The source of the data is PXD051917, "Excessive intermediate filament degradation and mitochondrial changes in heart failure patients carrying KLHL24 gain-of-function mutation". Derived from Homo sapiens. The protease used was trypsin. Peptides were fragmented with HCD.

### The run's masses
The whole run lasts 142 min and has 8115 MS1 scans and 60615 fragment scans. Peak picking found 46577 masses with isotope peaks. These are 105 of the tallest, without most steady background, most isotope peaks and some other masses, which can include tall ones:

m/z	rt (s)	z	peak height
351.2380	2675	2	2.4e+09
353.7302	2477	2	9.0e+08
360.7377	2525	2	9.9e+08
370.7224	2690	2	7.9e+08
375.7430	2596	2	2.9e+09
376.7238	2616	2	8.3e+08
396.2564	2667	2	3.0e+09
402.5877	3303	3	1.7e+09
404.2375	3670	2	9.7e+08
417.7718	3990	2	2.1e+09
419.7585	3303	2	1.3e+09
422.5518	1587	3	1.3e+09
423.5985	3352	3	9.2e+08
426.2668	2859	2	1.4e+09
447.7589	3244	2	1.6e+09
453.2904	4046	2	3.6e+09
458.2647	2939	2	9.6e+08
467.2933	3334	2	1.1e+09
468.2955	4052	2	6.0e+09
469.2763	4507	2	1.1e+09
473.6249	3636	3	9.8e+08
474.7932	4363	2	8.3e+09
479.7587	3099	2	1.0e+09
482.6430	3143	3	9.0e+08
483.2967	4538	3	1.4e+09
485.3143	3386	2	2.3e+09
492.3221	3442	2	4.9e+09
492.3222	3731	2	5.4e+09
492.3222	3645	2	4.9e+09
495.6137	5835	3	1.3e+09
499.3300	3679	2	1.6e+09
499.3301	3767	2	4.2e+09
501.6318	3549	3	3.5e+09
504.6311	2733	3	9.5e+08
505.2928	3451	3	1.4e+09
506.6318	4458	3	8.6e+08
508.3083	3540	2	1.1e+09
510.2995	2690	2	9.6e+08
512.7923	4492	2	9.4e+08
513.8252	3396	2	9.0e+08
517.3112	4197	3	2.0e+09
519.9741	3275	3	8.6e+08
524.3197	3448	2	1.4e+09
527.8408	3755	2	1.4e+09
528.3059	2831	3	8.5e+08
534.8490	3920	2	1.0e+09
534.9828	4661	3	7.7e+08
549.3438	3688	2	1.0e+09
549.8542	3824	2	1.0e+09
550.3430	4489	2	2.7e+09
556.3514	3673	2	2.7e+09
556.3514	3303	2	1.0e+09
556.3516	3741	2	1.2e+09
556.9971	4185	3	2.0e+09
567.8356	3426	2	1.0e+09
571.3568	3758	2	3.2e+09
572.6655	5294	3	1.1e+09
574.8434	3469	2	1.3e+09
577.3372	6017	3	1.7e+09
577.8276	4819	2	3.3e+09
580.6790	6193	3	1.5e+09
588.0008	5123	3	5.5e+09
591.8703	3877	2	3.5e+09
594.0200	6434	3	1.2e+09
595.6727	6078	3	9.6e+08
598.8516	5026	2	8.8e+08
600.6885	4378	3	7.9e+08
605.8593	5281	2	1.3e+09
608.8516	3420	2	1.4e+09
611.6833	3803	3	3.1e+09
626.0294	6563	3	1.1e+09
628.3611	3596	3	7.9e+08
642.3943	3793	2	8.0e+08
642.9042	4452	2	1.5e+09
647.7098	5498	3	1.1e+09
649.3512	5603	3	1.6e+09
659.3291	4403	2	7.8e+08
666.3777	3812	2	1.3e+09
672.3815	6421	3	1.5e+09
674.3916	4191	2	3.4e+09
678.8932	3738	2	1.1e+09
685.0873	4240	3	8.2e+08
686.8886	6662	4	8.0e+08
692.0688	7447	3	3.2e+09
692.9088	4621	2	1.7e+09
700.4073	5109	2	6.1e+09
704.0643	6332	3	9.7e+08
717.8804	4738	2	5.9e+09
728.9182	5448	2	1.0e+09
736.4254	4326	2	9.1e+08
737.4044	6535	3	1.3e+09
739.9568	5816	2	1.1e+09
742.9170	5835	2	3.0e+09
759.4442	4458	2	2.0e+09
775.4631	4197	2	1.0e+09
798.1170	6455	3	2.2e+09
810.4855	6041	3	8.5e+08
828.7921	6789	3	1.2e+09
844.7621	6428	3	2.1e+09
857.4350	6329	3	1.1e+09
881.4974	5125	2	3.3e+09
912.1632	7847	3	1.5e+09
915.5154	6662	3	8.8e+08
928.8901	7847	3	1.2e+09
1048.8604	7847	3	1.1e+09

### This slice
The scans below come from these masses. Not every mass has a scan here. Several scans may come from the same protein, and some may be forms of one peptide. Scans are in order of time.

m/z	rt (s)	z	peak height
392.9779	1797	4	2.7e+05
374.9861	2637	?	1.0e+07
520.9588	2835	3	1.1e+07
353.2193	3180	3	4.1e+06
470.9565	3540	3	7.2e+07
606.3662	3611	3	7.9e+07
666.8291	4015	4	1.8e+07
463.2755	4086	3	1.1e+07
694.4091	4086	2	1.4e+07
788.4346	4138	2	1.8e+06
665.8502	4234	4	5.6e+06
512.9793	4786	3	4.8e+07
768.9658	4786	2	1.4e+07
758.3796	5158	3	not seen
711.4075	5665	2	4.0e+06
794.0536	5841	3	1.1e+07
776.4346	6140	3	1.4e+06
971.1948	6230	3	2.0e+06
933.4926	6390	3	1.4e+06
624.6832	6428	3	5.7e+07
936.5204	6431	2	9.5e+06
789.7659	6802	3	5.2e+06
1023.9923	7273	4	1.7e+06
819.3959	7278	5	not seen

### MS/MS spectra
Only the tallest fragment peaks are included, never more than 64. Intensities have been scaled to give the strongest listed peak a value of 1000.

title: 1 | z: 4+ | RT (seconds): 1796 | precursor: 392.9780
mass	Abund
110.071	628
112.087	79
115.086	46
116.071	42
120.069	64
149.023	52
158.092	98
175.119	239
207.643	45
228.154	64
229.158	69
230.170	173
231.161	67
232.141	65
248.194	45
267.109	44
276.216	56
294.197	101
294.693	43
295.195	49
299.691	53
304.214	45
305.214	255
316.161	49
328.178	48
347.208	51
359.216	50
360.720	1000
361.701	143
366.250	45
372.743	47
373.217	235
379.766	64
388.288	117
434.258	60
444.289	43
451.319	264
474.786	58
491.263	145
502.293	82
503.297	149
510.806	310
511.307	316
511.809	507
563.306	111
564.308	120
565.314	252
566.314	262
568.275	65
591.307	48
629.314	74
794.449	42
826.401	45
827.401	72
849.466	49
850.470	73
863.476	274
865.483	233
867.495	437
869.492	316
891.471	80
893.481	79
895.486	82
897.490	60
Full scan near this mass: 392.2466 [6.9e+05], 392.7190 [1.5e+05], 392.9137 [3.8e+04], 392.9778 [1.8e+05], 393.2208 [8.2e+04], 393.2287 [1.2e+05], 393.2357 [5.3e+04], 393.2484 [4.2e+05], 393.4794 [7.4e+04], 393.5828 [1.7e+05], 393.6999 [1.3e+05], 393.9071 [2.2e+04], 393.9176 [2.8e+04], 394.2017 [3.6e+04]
Best hit: [TMTpro]-RNPHGDHK[TMTpro]
Conf.: 90%
Source protein: 5'-3' exoribonuclease 1 (XRN1, Q8IZH2)
Peak assignments: Imm-H = 110.071; y1 = 451.319; whole tag = 305.214; b6 2+ = 491.263; Imm-R-NH3 = 112.087; b1 2+ = 231.161; y5 = 897.490; b5-NH3 = 849.466; y2 2+ = 294.693

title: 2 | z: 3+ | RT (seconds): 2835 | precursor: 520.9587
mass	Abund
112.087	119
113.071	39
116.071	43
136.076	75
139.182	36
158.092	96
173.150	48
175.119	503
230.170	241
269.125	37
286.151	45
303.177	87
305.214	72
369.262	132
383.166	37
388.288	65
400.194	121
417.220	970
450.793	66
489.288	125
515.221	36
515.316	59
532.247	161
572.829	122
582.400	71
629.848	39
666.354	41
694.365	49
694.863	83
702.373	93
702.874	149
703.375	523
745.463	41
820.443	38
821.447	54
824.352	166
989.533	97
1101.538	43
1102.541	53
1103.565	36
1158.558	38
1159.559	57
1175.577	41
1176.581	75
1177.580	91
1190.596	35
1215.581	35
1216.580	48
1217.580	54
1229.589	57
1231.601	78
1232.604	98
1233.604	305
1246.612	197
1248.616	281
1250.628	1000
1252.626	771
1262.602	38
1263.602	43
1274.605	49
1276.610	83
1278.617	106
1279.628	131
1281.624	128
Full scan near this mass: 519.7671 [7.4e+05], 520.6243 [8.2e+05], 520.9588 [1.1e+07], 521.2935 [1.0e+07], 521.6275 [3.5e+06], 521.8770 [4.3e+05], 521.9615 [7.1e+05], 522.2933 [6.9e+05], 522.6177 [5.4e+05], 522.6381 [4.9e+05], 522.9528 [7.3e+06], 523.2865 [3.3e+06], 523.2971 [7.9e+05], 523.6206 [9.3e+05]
Best hit: [TMTpro]-K[TMTpro]YEDNQR
Conf.: 99%
Source protein: Laminin subunit beta-1 (LAMB1, P07942)
Peak assignments: y3 = 417.220; y1 = 175.119; y6 = 824.352; y4 = 532.247; b1 2+ = 369.262; b4 2+ = 572.829; y3-NH3 = 400.194; Imm-R-NH3 = 112.087; y1-NH3 = 158.092; y2 = 303.177; Imm-Y = 136.076; whole tag = 305.214; b2 2+ = 450.793; b3 2+ = 515.316; y2-NH3 = 286.151; b5 2+ = 629.848; y4-NH3 = 515.221

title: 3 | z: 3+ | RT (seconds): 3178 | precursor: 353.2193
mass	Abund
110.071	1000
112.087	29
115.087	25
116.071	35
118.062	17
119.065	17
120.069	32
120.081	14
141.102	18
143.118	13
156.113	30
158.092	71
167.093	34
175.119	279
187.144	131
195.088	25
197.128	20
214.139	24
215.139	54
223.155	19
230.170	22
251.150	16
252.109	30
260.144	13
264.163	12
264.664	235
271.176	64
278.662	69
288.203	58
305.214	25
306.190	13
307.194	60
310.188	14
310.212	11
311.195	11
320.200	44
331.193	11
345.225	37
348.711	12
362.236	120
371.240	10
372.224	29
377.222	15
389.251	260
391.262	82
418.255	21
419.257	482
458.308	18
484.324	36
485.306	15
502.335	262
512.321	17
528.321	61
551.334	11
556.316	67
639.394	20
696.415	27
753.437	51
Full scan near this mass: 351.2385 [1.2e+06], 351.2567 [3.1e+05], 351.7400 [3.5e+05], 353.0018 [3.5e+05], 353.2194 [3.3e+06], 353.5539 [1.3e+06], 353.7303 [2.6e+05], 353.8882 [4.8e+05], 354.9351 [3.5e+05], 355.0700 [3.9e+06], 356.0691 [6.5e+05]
Best hit: [TMTpro]-GGHLTIR
Conf.: 99%
Source protein: Small ribosomal subunit protein bS16m (MRPS16, Q9Y3D3)
Peak assignments: Imm-H = 110.071; b2 = 419.257; y1 = 175.119; y4 = 502.335; y3 = 389.251; internal LT-CO = 187.144; b1 = 362.236; a2 = 391.262; y1-NH3 = 158.092; b3 2+ = 278.662; b3 = 556.316; y2-NH3 = 271.176; a3 = 528.321; y2 = 288.203; internal LT = 215.139; y5 2+ = 320.200; y4-H2O = 484.324; internal GH-CO = 167.093; Imm-R-NH3 = 112.087; y3-NH3 = 372.224; y6 = 696.415; internal GH = 195.088; whole tag = 305.214; y5 = 639.394; internal LT-H2O = 197.128; internal HL-CO = 223.155; internal HL = 251.150; y4-NH3 = 485.306; y6 2+ = 348.711; y5-H2O 2+ = 311.195; y3-H2O = 371.240

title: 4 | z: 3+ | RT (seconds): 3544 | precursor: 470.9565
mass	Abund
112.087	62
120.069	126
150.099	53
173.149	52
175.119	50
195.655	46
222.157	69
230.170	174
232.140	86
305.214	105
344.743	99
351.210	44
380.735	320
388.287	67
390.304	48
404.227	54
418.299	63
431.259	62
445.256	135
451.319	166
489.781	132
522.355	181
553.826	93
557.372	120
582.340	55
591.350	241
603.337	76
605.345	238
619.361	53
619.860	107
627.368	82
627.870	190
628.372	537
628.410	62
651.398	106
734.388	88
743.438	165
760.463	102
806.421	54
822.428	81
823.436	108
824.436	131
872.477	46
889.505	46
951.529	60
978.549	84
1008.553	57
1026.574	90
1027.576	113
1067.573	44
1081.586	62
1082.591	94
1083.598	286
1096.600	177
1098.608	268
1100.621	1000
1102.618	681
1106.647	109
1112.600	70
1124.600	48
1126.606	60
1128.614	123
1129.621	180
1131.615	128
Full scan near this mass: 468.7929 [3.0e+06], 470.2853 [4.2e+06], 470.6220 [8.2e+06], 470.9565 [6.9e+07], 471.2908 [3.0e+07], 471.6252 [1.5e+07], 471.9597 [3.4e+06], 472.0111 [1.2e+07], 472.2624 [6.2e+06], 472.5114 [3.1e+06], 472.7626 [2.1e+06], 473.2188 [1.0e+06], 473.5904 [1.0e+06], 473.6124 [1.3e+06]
Best hit: [TMTpro]-LRADEAK[TMTpro]
Conf.: 98%
Source protein: Laminin subunit beta-1 (LAMB1, P07942)
Peak assignments: b4 2+ = 380.735; y2 = 522.355; y1 = 451.319; b4-NH3 = 743.438; b5 2+ = 445.256; b2-NH3 = 557.372; y3 = 651.398; whole tag = 305.214; b4 = 760.463; b1 = 418.299; b3-NH3 = 628.410; Imm-R-NH3 = 112.087; a1 = 390.304; b5 = 889.505; b5-NH3 = 872.477

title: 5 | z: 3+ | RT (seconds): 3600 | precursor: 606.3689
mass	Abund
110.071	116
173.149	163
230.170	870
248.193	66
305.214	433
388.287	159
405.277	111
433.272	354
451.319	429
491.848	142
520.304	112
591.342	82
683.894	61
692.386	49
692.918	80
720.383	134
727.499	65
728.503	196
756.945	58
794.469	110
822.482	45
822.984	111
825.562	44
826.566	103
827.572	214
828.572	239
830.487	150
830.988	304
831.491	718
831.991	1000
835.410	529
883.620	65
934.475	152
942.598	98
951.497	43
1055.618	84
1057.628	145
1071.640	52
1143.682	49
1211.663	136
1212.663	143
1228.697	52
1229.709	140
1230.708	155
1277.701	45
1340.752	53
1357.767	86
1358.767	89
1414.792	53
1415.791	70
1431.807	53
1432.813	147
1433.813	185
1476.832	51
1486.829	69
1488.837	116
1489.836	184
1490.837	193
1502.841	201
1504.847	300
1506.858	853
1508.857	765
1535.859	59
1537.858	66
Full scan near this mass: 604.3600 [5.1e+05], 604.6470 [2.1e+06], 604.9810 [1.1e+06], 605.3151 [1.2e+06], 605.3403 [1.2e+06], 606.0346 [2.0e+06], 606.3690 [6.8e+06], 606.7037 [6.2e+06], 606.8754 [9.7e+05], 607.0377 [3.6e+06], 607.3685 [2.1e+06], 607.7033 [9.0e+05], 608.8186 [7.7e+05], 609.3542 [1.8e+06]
Best hit: [TMTpro]-QSAEDVK[TMTpro]K[TMTpro]
Conf.: 99%
Source protein: Laminin subunit beta-1 (LAMB1, P07942)
Peak assignments: b5 = 835.410; whole tag = 305.214; y1 = 451.319; b1 = 433.272; b6 = 934.475; y3 2+ = 491.848; b4 = 720.383; b2 = 520.304; a1 = 405.277; b3 = 591.342; y7 2+ = 692.918; y2 = 883.620; b7 2+ = 683.894; a4 = 692.386

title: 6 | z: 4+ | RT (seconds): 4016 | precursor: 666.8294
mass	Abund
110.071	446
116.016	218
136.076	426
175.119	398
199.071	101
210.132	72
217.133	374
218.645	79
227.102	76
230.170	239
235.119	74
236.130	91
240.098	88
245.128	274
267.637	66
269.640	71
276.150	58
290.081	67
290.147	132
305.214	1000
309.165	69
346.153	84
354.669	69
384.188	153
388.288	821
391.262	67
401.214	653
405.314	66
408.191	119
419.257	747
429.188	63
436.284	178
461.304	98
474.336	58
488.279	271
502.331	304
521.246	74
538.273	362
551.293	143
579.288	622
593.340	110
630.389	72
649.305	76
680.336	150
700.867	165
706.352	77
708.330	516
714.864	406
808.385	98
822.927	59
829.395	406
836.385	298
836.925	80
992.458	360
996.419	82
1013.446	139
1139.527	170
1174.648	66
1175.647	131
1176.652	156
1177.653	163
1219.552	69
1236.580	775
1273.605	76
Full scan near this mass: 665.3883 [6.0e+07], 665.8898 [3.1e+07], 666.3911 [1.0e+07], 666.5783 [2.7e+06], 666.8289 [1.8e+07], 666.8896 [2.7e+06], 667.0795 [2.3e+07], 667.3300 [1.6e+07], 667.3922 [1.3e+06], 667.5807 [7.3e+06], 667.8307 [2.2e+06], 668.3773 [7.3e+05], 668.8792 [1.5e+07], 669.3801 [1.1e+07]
Best hit: [TMTpro]-NC[Carbamidomethyl]EQC[Carbamidomethyl]K[TMTpro]PFYYQHPER
Conf.: 99%
Source protein: Laminin subunit beta-1 (LAMB1, P07942)
Peak assignments: whole tag = 305.214; y9 = 1236.580; b1 = 419.257; y3 = 401.214; b2 = 579.288; b3 = 708.330; Imm-H = 110.071; Imm-Y = 136.076; b6 2+ = 714.864; y6 = 829.395; y1 = 175.119; internal PF-CO = 217.133; y4 = 538.273; y7 = 992.458; b4 = 836.385; internal PF = 245.128; y8 = 1139.527; y3-NH3 = 384.188; a3 = 680.336; a2 = 551.293; internal PFY = 408.191; internal C[Carbamidomethyl]K[TMTpro] = 593.340; b5 = 996.419; b8 2+ = 836.925; b6-NH3 2+ = 706.352; internal PE = 227.102; y5-NH3 = 649.305; internal HP = 235.119; y4-NH3 = 521.246; y4 2+ = 269.640; y9-NH3 = 1219.552; a1 = 391.262; internal C[Carbamidomethyl]E = 290.081; internal YQH = 429.188

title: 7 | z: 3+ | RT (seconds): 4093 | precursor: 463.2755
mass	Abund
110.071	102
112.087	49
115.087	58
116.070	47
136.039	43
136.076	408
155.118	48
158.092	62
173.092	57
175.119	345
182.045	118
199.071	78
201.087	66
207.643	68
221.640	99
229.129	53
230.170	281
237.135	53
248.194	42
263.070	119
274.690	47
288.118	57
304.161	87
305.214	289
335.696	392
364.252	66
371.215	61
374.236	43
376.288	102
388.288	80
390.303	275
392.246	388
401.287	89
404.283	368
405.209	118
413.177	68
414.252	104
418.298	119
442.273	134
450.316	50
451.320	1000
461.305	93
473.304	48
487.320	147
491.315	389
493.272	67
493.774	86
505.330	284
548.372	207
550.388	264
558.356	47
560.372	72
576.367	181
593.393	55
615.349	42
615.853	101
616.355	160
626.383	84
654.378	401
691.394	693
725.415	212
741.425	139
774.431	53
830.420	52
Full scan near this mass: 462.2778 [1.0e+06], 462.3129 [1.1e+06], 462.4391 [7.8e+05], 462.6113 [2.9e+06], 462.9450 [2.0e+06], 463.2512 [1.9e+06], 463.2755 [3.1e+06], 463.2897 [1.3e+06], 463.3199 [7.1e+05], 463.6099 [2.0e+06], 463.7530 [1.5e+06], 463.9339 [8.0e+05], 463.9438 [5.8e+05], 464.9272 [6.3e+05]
Best hit: [TMTpro]-VTADM[Oxidation]VK[TMTpro]
Conf.: 99%
Source protein: Laminin subunit beta-1 (LAMB1, P07942)
Peak assignments: y1 = 451.320; b4 = 691.394; b1 = 404.283; whole tag = 305.214; b2 = 505.330; y2 = 550.388; a3 = 548.372; b3 = 576.367; b2-H2O = 487.320; a1 = 376.288; internal TAD = 288.118; b5-CH4SO = 774.431; b3-H2O = 558.356

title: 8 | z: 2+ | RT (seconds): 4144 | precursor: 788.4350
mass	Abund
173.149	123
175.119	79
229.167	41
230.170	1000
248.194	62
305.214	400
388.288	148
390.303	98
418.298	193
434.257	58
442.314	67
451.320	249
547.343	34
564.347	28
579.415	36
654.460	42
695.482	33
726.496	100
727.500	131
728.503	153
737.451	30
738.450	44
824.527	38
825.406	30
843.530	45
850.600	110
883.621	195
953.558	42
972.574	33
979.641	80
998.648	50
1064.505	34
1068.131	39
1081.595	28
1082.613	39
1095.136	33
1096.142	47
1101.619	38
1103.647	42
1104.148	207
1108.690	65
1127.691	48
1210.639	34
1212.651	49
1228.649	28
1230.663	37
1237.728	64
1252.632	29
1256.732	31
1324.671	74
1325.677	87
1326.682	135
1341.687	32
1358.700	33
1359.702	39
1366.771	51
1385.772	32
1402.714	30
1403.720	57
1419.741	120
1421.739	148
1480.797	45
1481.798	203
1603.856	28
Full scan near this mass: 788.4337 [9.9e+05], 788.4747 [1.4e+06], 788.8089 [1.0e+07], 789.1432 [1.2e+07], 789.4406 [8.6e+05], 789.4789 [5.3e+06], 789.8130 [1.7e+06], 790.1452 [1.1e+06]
Best hit: [TMTpro]-SGFNDNSVK[TMTpro]
Conf.: 90%
Source protein: 5'-3' exoribonuclease 1 (XRN1, Q8IZH2)
Peak assignments: whole tag = 305.214; y1 = 451.320; b5 = 825.406
Probably co-isolated: [TMTpro]-LK[TMTpro]EEEEDK[TMTpro]K[TMTpro]/3 at m/z 788.81, with b2 = 850.600; y2 = 883.621; b3 = 979.641; y3 = 998.648; b4 = 1108.690; y4 = 1127.691; b5 = 1237.728; y5 = 1256.732; b6 = 1366.771; y6 = 1385.772; b7 = 1481.798

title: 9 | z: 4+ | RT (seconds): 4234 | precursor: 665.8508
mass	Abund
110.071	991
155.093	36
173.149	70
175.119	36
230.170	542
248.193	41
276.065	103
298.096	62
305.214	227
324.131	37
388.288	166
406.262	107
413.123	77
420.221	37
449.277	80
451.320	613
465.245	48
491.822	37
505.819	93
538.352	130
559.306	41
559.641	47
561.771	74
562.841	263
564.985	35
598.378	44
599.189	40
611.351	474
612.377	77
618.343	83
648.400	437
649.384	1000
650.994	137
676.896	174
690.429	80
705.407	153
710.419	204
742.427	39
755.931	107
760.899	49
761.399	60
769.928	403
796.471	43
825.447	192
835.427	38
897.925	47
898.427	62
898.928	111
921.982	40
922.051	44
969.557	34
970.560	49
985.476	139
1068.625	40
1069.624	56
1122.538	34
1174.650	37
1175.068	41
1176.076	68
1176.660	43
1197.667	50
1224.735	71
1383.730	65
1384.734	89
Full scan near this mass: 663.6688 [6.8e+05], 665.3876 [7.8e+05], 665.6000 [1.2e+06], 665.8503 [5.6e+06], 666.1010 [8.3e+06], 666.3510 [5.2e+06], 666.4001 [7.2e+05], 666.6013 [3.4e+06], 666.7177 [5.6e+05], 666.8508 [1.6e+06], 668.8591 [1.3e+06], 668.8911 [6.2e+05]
Best hit: [TMTpro]-C[Carbamidomethyl]K[TMTpro]LNVEGEHC[Carbamidomethyl]DVC[Carbamidomethyl]K[TMTpro]
Conf.: 99%
Source protein: Laminin subunit beta-1 (LAMB1, P07942)
Peak assignments: Imm-H = 110.071; y1 = 451.320; y2 = 611.351; b8 2+ = 769.928; b4 2+ = 562.841; whole tag = 305.214; y3 = 710.419; y4 = 825.447; b6 2+ = 676.896; b7 2+ = 705.407; y5 = 985.476; b11 3+ = 650.994; internal C[Carbamidomethyl]D = 276.065; b3 2+ = 505.819; b2 2+ = 449.277; b5 2+ = 612.377; internal HC[Carbamidomethyl]D = 413.123; y6 2+ = 561.771; internal HC[Carbamidomethyl] = 298.096; b1 = 465.245; b9 3+ M+1 = 559.641; b9 3+ = 559.306; internal GEH = 324.131; y6 = 1122.538

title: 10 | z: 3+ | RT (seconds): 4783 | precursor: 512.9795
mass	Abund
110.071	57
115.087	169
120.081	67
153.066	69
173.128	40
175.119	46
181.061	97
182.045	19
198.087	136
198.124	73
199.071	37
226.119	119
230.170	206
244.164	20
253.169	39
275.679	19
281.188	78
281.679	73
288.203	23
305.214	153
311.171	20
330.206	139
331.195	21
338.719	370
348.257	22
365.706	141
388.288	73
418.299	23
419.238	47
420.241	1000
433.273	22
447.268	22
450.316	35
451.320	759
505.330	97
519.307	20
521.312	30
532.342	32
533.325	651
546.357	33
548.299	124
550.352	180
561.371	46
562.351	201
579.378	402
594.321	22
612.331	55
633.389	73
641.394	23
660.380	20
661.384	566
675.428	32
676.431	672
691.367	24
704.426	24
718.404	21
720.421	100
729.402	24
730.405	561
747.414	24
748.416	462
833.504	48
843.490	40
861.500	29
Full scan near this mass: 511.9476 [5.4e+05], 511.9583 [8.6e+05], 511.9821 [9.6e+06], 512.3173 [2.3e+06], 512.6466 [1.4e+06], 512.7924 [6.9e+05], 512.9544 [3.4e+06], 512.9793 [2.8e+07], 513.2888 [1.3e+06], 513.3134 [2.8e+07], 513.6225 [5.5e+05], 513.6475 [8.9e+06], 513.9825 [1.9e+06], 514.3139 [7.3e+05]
Best hit: [TMTpro]-DIQSLPQK[TMTpro]
Conf.: 99%
Source protein: EH domain-containing protein 4 (EHD4, Q9H223)
Peak assignments: b1 = 420.241; y1 = 451.320; y3 = 676.431; b2 = 533.325; b3 = 661.384; b4-H2O = 730.405; b4 = 748.416; y2 = 579.378; y3 2+ = 338.719; y2-NH3 = 562.351; whole tag = 305.214; y3-NH3 2+ = 330.206; internal PQ = 226.119; a4 = 720.421; a2 = 505.330; y2-NH3 2+ = 281.679; internal PQ-CO = 198.124; a3 = 633.389; a5 = 833.504; y2-H2O = 561.371; b5-H2O = 843.490; b5 = 861.500

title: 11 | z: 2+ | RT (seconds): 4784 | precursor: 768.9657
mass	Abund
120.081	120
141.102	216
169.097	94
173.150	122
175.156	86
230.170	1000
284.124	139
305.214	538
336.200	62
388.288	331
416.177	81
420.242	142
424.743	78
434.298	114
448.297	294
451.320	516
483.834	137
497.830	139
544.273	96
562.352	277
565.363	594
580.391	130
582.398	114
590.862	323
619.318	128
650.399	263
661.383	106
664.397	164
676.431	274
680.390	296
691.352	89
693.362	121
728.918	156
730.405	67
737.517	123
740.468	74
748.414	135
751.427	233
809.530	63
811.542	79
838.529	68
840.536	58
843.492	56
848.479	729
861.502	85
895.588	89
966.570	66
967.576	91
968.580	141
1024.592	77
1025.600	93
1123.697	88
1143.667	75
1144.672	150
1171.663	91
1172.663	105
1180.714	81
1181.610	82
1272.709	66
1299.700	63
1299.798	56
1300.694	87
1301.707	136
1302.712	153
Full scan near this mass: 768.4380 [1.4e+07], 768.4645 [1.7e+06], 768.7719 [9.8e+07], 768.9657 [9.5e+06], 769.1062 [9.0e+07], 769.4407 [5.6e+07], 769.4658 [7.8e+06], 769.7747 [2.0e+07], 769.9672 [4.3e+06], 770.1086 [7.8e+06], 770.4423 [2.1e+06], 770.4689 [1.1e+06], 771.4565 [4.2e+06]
The same neutral mass as scan 10, at another charge and at about the same time. Recurring here: that scan's b1, b3, b4, b5, y1 and y3.
Best hit: [TMTpro]-DIQSLPQK[TMTpro]
Conf.: 95%
Source protein: EH domain-containing protein 4 (EHD4, Q9H223)
Peak assignments: whole tag = 305.214; y1 = 451.320; y2-NH3 = 562.352; y3 = 676.431; b1 = 420.242; b4 = 748.414; y1-NH3 = 434.298; b3 = 661.383; b5 = 861.502; b4-H2O = 730.405; b5-H2O = 843.492
Probably co-isolated: [TMTpro]-K[TMTpro]GTVEGFEPADNK[TMTpro]/3 at m/z 768.77, with y2 = 565.363; y3 = 680.390; y4 = 751.427; y5 = 848.479; b3 = 895.588; b5 = 1123.697; b6 = 1180.714; y8 = 1181.610

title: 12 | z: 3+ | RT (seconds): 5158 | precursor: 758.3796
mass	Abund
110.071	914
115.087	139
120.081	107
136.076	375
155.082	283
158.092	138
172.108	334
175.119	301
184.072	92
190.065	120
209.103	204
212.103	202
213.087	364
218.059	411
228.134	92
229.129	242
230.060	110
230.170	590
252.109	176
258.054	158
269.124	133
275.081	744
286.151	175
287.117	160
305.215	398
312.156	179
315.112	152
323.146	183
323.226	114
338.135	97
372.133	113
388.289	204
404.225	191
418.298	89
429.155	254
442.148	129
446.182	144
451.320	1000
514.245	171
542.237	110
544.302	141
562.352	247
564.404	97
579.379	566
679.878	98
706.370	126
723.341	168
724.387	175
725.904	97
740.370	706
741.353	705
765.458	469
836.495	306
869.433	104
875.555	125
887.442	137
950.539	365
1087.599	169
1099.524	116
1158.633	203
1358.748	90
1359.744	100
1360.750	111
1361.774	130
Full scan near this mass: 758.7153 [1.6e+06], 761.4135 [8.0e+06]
Best hit: C[Carbamidomethyl]GGPGC[Carbamidomethyl]GGLVTVAHNAWQK[TMTpro]
Conf.: 99%
Source protein: Laminin subunit beta-1 (LAMB1, P07942)
Peak assignments: y1 = 451.320; Imm-H = 110.071; b3 = 275.081; y2 = 579.379; y3 = 765.458; b2 = 218.059; whole tag = 305.215; y5 = 950.539; y4 = 836.495; b5 = 429.155; y2-NH3 = 562.352; y7 = 1158.633; internal GGP = 212.103; internal AHN = 323.146; y6 = 1087.599; internal PGC[Carbamidomethyl] = 315.112; y6 2+ = 544.302; internal GGPG = 269.124; a2 = 190.065; b4 = 372.133; y9 M+2 = 1360.750; internal PGC[Carbamidomethyl]GGL = 542.237; y9 M+1 = 1359.744; y9 2+ = 679.878; internal GGL = 228.134; y9 = 1358.748

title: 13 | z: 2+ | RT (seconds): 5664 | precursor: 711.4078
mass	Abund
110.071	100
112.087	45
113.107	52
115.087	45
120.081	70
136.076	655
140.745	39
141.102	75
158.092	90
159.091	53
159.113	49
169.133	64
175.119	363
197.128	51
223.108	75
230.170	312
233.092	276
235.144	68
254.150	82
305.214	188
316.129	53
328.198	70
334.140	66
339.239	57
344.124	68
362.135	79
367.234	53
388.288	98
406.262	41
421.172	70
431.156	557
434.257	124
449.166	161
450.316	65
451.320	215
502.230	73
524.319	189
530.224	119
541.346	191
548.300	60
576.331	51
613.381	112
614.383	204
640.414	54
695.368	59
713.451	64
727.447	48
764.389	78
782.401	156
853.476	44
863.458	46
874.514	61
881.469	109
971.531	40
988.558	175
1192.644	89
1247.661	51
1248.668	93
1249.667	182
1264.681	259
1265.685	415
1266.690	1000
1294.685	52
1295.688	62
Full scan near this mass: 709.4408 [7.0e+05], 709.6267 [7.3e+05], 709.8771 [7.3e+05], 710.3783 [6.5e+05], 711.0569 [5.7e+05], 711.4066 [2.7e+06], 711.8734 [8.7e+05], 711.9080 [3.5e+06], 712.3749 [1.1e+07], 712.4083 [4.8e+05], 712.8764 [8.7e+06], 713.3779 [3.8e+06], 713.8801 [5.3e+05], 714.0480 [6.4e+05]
Best hit: [TMTpro]-ENFSVPVGLR
Conf.: 99%
Source protein: 5'-3' exoribonuclease 1 (XRN1, Q8IZH2)
Peak assignments: y1 = 175.119; y5 = 541.346; y5-NH3 = 524.319; whole tag = 305.214; y9 = 988.558; b4 = 782.401; b1 = 434.257; b5 = 881.469; y1-NH3 = 158.092; internal PVG = 254.150; b4-H2O = 764.389; Imm-F = 120.081; y3-NH3 = 328.198; y8 = 874.514; b2 = 548.300; b3 = 695.368; y6 = 640.414; internal PVGL = 367.234; y7 = 727.447; b5-H2O = 863.458; Imm-R-NH3 = 112.087; a5 = 853.476; a1 = 406.262; y9-NH3 = 971.531

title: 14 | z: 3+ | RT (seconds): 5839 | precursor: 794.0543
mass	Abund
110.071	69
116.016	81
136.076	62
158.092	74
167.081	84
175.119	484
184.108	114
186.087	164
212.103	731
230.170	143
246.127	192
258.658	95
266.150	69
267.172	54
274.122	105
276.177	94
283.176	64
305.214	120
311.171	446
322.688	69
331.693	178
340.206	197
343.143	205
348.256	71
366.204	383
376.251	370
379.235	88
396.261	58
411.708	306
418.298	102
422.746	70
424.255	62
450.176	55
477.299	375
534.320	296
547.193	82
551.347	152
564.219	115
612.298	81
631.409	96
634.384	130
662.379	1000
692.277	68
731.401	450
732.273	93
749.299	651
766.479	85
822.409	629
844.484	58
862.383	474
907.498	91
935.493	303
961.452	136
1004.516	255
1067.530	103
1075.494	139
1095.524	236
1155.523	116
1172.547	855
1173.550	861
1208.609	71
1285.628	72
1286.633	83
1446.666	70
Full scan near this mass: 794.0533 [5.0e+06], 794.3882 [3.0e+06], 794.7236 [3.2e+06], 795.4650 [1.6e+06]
Best hit: [TMTpro]-ATGQC[Carbamidomethyl]LC[Carbamidomethyl]LPNVIGQNC[Carbamidomethyl]DR
Conf.: 99%
Source protein: Laminin subunit beta-1 (LAMB1, P07942)
Peak assignments: b4 = 662.379; y10 M+1 = 1173.550; y10 = 1172.547; internal PN = 212.103; y6 = 749.299; b5 = 822.409; y1 = 175.119; y7 = 862.383; internal PNV = 311.171; b2 = 477.299; b1 = 376.251; b6 = 935.493; b3 = 534.320; b7 = 1095.524; internal C[Carbamidomethyl]L-CO = 246.127; internal GQ = 186.087; y9 = 1075.494; y8 = 961.452; a4 = 634.384; whole tag = 305.214; y10-NH3 = 1155.523; y4 = 564.219; internal PN-CO = 184.108; internal C[Carbamidomethyl]L = 274.122; a7 = 1067.530; y6-NH3 = 732.273; a6 = 907.498; y11 M+1 = 1286.633; y4-NH3 = 547.193; y1-NH3 = 158.092; y11 = 1285.628; b8 = 1208.609; a1 = 348.256; y5 = 692.277; internal LPNV = 424.255; y3 = 450.176

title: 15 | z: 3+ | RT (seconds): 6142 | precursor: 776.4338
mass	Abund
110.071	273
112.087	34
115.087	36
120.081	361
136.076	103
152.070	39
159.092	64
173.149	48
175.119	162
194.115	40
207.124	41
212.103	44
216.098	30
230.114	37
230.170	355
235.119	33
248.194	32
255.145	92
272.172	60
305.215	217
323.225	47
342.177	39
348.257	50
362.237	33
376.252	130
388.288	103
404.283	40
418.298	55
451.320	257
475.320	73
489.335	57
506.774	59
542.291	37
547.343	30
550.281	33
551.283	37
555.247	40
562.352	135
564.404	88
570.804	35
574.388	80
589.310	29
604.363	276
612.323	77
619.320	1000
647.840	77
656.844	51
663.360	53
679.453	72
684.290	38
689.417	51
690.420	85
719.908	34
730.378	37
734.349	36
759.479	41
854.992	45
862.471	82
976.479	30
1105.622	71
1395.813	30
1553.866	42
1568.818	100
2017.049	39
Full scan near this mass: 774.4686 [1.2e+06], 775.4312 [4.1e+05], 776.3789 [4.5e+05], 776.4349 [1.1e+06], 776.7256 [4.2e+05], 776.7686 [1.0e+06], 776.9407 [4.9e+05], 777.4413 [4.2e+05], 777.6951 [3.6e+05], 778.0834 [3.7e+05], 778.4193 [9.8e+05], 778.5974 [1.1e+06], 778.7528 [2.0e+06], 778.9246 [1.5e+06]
Best hit: [TMTpro]-ALDPAFK[TMTpro]IEDPYSPR
Conf.: 99%
Source protein: Laminin subunit beta-1 (LAMB1, P07942)
Peak assignments: y5 = 619.320; Imm-F = 120.081; b3 = 604.363; whole tag = 305.215; y1 = 175.119; b1 = 376.252; Imm-Y = 136.076; y2-NH3 = 255.145; y12 2+ = 862.471; y2 = 272.172; b2 = 489.335; a1 = 348.257; b10 2+ = 854.992; y3-NH3 = 342.177; y6 = 734.349; Imm-R-NH3 = 112.087; y8 = 976.479

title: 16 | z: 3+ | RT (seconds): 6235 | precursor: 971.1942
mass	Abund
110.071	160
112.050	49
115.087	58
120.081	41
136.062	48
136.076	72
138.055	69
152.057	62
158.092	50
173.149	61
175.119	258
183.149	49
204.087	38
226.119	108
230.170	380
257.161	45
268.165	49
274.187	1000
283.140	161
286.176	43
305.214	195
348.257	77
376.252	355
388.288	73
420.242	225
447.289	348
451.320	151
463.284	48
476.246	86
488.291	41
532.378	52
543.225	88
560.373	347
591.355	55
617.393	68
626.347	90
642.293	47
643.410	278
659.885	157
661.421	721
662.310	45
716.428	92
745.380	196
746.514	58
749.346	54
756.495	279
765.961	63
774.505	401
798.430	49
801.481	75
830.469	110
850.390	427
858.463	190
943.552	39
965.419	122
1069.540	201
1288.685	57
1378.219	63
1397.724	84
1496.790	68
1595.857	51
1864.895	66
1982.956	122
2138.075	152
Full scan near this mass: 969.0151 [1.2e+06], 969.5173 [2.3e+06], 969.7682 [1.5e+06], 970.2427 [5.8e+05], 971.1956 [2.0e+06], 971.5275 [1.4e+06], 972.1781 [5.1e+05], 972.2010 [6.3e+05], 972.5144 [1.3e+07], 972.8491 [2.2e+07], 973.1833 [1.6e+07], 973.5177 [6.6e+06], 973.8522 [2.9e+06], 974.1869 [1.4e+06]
Best hit: [TMTpro]-AALTIPQGMEVVK[TMTpro]DTSGESDVR
Conf.: 99%
Source protein: PR domain-containing protein 11 (PRDM11, Q9NQV5)
Peak assignments: y2 = 274.187; b4 = 661.421; y8 = 850.390; b5 = 774.505; b1 = 376.252; b2 = 447.289; b3 = 560.373; b5-H2O = 756.495; b4-H2O = 643.410; y1 = 175.119; y17 2+ = 1069.540; whole tag = 305.214; internal PQG = 283.140; y17 = 2138.075; y9 = 965.419; internal PQ = 226.119; internal PQGME = 543.225; y4 = 476.246; y10 = 1397.724; a1 = 348.257; y11 = 1496.790; a5 = 746.514; y7 = 749.346; a3 = 532.378; y12 = 1595.857; y1-NH3 = 158.092; y12 2+ = 798.430; internal ALT-H2O = 268.165; internal PQGMEV = 642.293; y6 = 662.310; y2-NH3 = 257.161; internal ALT = 286.176

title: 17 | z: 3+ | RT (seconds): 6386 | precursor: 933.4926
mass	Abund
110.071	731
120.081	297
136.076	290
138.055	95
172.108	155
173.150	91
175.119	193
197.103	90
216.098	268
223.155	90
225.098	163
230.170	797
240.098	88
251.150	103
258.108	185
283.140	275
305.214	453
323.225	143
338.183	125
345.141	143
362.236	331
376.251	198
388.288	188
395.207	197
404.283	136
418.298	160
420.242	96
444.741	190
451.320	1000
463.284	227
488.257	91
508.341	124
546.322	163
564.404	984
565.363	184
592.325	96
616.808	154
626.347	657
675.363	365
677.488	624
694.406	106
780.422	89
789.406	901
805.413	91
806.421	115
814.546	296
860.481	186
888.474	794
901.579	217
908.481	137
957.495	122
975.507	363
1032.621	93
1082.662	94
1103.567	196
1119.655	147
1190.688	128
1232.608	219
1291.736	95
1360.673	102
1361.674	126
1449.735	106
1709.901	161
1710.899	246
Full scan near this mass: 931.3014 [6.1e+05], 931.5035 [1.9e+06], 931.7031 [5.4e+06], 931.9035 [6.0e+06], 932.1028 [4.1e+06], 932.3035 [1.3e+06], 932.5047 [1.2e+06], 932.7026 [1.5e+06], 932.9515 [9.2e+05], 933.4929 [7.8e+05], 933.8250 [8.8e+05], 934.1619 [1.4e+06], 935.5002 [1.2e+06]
Best hit: [TMTpro]-GPSENVSQEQFTASMSHLLK[TMTpro]
Conf.: 99%
Source protein: MTOR-associated protein MEAK7 (MEAK7, Q6P9B6)
Peak assignments: y1 = 451.320; y2 = 564.404; b5 = 789.406; b6 = 888.474; Imm-H = 110.071; y3 = 677.488; whole tag = 305.214; b4 = 675.363; b7 = 975.507; b1 = 362.236; Imm-F = 120.081; y4 = 814.546; internal SQ = 216.098; b9 = 1232.608; y5 = 901.579; b8 = 1103.567; a6 = 860.481; internal QE = 258.108; internal SH = 225.098; b3 = 546.322; y7 = 1119.655; internal SQE = 345.141; y8 = 1190.688; b10 M+1 = 1361.674; internal SHL = 338.183; b7-H2O = 957.495; internal HL = 251.150; b10 = 1360.673; y9 = 1291.736; y6 = 1032.621; internal SH-CO = 197.103; internal HL-CO = 223.155; internal QE-H2O = 240.098

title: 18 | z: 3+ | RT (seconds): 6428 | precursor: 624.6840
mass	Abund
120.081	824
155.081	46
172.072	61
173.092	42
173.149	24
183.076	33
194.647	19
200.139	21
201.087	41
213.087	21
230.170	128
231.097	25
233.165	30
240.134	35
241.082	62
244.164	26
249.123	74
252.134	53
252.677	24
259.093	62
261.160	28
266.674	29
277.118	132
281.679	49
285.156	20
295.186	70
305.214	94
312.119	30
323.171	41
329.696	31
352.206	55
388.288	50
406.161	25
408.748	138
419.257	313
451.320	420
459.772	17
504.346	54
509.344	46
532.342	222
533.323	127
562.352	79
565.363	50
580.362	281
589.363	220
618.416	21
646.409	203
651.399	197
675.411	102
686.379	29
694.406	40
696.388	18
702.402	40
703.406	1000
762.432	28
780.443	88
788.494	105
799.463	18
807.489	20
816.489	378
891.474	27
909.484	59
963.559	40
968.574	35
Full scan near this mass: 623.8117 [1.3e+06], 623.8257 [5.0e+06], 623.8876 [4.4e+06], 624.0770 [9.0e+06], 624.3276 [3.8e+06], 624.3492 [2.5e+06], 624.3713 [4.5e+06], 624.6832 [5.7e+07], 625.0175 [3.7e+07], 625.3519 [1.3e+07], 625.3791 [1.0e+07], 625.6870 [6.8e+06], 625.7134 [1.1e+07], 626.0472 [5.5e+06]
Best hit: [TMTpro]-NIGNLFEEAEK[TMTpro]
Conf.: 99%
Source protein: Laminin subunit beta-1 (LAMB1, P07942)
Peak assignments: b4 = 703.406; Imm-F = 120.081; y1 = 451.320; b5 = 816.489; b1 = 419.257; y2 = 580.362; b2 = 532.342; b3 = 589.363; y3 = 651.399; internal FE = 277.118; a5 = 788.494; a4 = 675.411; whole tag = 305.214; y4 = 780.443; y2-H2O = 562.352; internal FE-CO = 249.123; internal EE = 259.093; internal EE-H2O = 241.082; internal GN = 172.072; y5 = 909.484; a2 = 504.346; y2-H2O 2+ = 281.679; internal EA-CO = 173.092; internal EA = 201.087; b6 = 963.559; internal EA-H2O = 183.076; internal LF-CO = 233.165; b4-NH3 = 686.379; internal LF = 261.160; y4-H2O = 762.432; y5-H2O = 891.474; internal FEE = 406.161; internal EE-CO = 231.097; internal IGN = 285.156; b5-NH3 = 799.463
Probably co-isolated: [TMTpro]-IDIPPGAVLENK[TMTpro]/3 at m/z 625.38, with b2 = 533.323; y2 = 565.363; b3 = 646.409; y3 = 694.406; y4 = 807.489; b7 = 968.574

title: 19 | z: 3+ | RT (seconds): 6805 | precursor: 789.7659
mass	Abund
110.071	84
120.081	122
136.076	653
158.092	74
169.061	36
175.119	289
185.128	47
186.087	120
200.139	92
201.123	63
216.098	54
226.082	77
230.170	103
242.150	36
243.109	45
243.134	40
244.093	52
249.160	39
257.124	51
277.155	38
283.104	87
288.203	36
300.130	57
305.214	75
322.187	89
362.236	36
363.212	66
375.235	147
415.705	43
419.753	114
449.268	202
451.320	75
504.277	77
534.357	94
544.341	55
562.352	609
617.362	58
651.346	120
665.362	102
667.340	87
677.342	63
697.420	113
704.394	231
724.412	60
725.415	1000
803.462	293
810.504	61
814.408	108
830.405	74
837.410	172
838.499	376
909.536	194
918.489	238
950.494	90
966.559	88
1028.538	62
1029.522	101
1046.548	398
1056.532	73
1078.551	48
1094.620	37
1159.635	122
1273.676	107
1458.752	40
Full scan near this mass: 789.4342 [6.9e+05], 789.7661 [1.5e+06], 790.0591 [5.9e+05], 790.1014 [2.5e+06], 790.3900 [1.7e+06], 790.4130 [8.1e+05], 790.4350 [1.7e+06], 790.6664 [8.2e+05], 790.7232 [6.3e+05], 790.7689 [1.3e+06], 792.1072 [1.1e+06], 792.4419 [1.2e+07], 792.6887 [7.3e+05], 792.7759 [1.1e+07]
Best hit: [TMTpro]-GSIYLAGQNIQDVSLESLR
Conf.: 99%
Source protein: Iron-sulfur clusters transporter ABCB7, mitochondrial (ABCB7, O75027)
Peak assignments: b4 = 725.415; Imm-Y = 136.076; b3 = 562.352; y9 = 1046.548; b5 = 838.499; y7 = 803.462; y1 = 175.119; y8 = 918.489; y6 = 704.394; b2 = 449.268; b6 = 909.536; y3 = 375.235; y10 = 1159.635; internal GQ = 186.087; a4 = 697.420; y11 = 1273.676; y9-NH3 = 1029.522; a3 = 534.357; b7 = 966.559; y4 = 504.277; whole tag = 305.214; y1-NH3 = 158.092; internal SI = 201.123; y9-H2O = 1028.538; a5 = 810.504; y5 = 617.362; internal GQN = 300.130; b3-H2O = 544.341; internal QD-CO = 216.098; internal QD = 244.093; internal AGQ = 257.124; internal LA = 185.128; internal QN = 243.109; internal LE = 243.134; y13 = 1458.752; internal IY-CO = 249.160; internal IY = 277.155; b8 = 1094.620; b1 = 362.236; internal IQ = 242.150; y2 = 288.203

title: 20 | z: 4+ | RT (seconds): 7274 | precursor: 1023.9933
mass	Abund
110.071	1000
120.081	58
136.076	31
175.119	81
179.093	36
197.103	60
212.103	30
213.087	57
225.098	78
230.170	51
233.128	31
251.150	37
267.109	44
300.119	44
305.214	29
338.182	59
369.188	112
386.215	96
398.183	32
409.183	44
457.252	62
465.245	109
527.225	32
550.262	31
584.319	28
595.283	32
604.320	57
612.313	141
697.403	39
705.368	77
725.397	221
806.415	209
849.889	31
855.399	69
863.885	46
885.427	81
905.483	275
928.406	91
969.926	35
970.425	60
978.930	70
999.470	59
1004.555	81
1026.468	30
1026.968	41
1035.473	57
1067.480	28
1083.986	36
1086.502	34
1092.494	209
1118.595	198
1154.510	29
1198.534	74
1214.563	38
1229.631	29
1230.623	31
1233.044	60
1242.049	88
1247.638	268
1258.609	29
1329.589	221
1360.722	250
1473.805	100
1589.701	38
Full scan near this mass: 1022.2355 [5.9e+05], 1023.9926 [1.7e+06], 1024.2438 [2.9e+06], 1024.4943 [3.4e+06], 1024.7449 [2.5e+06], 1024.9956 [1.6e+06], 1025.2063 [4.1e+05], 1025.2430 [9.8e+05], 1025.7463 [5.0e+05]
Best hit: [TMTpro]-C[Carbamidomethyl]FIC[Carbamidomethyl]NSQDPYHETLNPDSHLIENVVTTFAPNR
Conf.: 99%
Source protein: Laminin subunit beta-1 (LAMB1, P07942)
Peak assignments: Imm-H = 110.071; y8 = 905.483; y11 = 1247.638; y12 = 1360.722; b3 = 725.397; b8 = 1329.589; y7 = 806.415; b15 2+ = 1092.494; y10 = 1118.595; b2 = 612.313; y3-NH3 = 369.188; b1 = 465.245; y13 = 1473.805; y3 = 386.215; b12 2+ = 928.406; b18 2+ = 1242.049; y1 = 175.119; y9 = 1004.555; b4 = 885.427; internal SH = 225.098; y6 = 705.368; b17 2+ = 1198.534; b13 2+ = 978.930; y4 = 457.252; internal SH-CO = 197.103; b13-NH3 2+ = 970.425; b18-H2O 2+ = 1233.044; b5 = 999.470; internal SHL = 338.182; Imm-F = 120.081; b14 2+ = 1035.473; y5 = 604.320; internal DP = 213.087; b11 2+ = 863.885; internal PDS = 300.119; internal HE = 267.109; b14-NH3 2+ = 1026.968; a3 = 697.403; b10 = 1589.701; b7 = 1214.563; internal HL = 251.150; b15-NH3 2+ = 1083.986; b13-H2O 2+ = 969.926; b6 = 1086.502; internal PYH = 398.183; internal PYHE = 527.225; Imm-Y = 136.076; internal PDSHL = 550.262; b14-H2O 2+ = 1026.468; internal NP = 212.103; whole tag = 305.214; y11-H2O = 1229.631; a2 = 584.319

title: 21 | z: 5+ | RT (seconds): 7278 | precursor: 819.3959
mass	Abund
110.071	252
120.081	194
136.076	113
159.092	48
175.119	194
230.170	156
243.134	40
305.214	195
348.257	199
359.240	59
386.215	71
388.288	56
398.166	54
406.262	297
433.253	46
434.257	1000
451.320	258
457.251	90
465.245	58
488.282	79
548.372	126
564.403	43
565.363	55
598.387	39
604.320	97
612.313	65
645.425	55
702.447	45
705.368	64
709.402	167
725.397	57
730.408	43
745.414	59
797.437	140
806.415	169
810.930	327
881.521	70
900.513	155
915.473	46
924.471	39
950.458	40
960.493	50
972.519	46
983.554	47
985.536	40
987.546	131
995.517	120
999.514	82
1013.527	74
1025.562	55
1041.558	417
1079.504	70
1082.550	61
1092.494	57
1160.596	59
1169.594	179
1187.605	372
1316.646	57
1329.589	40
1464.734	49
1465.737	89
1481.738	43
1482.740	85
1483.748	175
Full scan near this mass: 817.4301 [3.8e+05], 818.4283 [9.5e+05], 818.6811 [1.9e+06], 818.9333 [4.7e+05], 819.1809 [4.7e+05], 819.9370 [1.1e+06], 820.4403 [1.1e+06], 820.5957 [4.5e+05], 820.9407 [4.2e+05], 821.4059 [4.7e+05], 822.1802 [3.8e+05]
The same neutral mass as scan 20, in a different charge state and at about the same time. Recurring here: scan 20's b8, b15 2+, y1, y3, y4, y5, y6 and y7.
Best hit: [TMTpro]-C[Carbamidomethyl]FIC[Carbamidomethyl]NSQDPYHETLNPDSHLIENVVTTFAPNR
Conf.: 90%
Source protein: Laminin subunit beta-1 (LAMB1, P07942)
Peak assignments: Imm-H = 110.071; whole tag = 305.214; Imm-F = 120.081; y1 = 175.119; y7 = 806.415; Imm-Y = 136.076; y5 = 604.320; y4 = 457.251; y3 = 386.215; b2 = 612.313; y6 = 705.368; b1 = 465.245; b15 2+ = 1092.494; b3 = 725.397; b8 = 1329.589

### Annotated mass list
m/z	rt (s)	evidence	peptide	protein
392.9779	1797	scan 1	[TMTpro]-RNPHGDHK[TMTpro]	XRN1
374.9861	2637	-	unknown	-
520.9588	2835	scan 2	[TMTpro]-K[TMTpro]YEDNQR	LAMB1
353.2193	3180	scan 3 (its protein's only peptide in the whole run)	[TMTpro]-GGHLTIR	MRPS16 (rests on one peptide)
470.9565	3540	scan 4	[TMTpro]-LRADEAK[TMTpro]	LAMB1
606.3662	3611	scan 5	[TMTpro]-QSAEDVK[TMTpro]K[TMTpro]	LAMB1
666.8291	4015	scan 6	[TMTpro]-NC[Carbamidomethyl]EQC[Carbamidomethyl]K[TMTpro]PFYYQHPER	LAMB1
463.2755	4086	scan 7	[TMTpro]-VTADM[Oxidation]VK[TMTpro]	LAMB1
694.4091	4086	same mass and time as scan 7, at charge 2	[TMTpro]-VTADM[Oxidation]VK[TMTpro]	LAMB1
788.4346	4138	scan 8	[TMTpro]-SGFNDNSVK[TMTpro]	XRN1
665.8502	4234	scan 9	[TMTpro]-C[Carbamidomethyl]K[TMTpro]LNVEGEHC[Carbamidomethyl]DVC[Carbamidomethyl]K[TMTpro]	LAMB1
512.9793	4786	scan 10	[TMTpro]-DIQSLPQK[TMTpro]	EHD4
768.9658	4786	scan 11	[TMTpro]-DIQSLPQK[TMTpro]	EHD4
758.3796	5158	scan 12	C[Carbamidomethyl]GGPGC[Carbamidomethyl]GGLVTVAHNAWQK[TMTpro]	LAMB1
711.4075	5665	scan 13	[TMTpro]-ENFSVPVGLR	XRN1
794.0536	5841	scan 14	[TMTpro]-ATGQC[Carbamidomethyl]LC[Carbamidomethyl]LPNVIGQNC[Carbamidomethyl]DR	LAMB1
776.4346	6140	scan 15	[TMTpro]-ALDPAFK[TMTpro]IEDPYSPR	LAMB1
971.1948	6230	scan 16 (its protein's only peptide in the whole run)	[TMTpro]-AALTIPQGMEVVK[TMTpro]DTSGESDVR	PRDM11 (rests on one peptide)
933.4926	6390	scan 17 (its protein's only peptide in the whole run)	[TMTpro]-GPSENVSQEQFTASMSHLLK[TMTpro]	MEAK7 (rests on one peptide)
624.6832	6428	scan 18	[TMTpro]-NIGNLFEEAEK[TMTpro]	LAMB1
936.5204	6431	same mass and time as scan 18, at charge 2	[TMTpro]-NIGNLFEEAEK[TMTpro]	LAMB1
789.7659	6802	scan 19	[TMTpro]-GSIYLAGQNIQDVSLESLR	ABCB7
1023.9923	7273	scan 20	[TMTpro]-C[Carbamidomethyl]FIC[Carbamidomethyl]NSQDPYHETLNPDSHLIENVVTTFAPNR	LAMB1
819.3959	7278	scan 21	[TMTpro]-C[Carbamidomethyl]FIC[Carbamidomethyl]NSQDPYHETLNPDSHLIENVVTTFAPNR	LAMB1

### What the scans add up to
- Scans 1, 8 and 13: 3 peptides of 5'-3' exoribonuclease 1 (XRN1, Q8IZH2). These scans cover residues 943-950, 1114-1123 and 1273-1281 of its 1706 residues.
- Scans 2, 4, 5, 6, 7, 9, 12, 14, 15, 18, 20 and 21: 11 peptides of Laminin subunit beta-1 (LAMB1, P07942). These scans cover residues 76-107, 209-223, 373-387, 428-441, 1050-1067, 1245-1255, 1425-1443, 1470-1476, 1590-1596, 1681-1688 and 1746-1752 of its 1786 residues.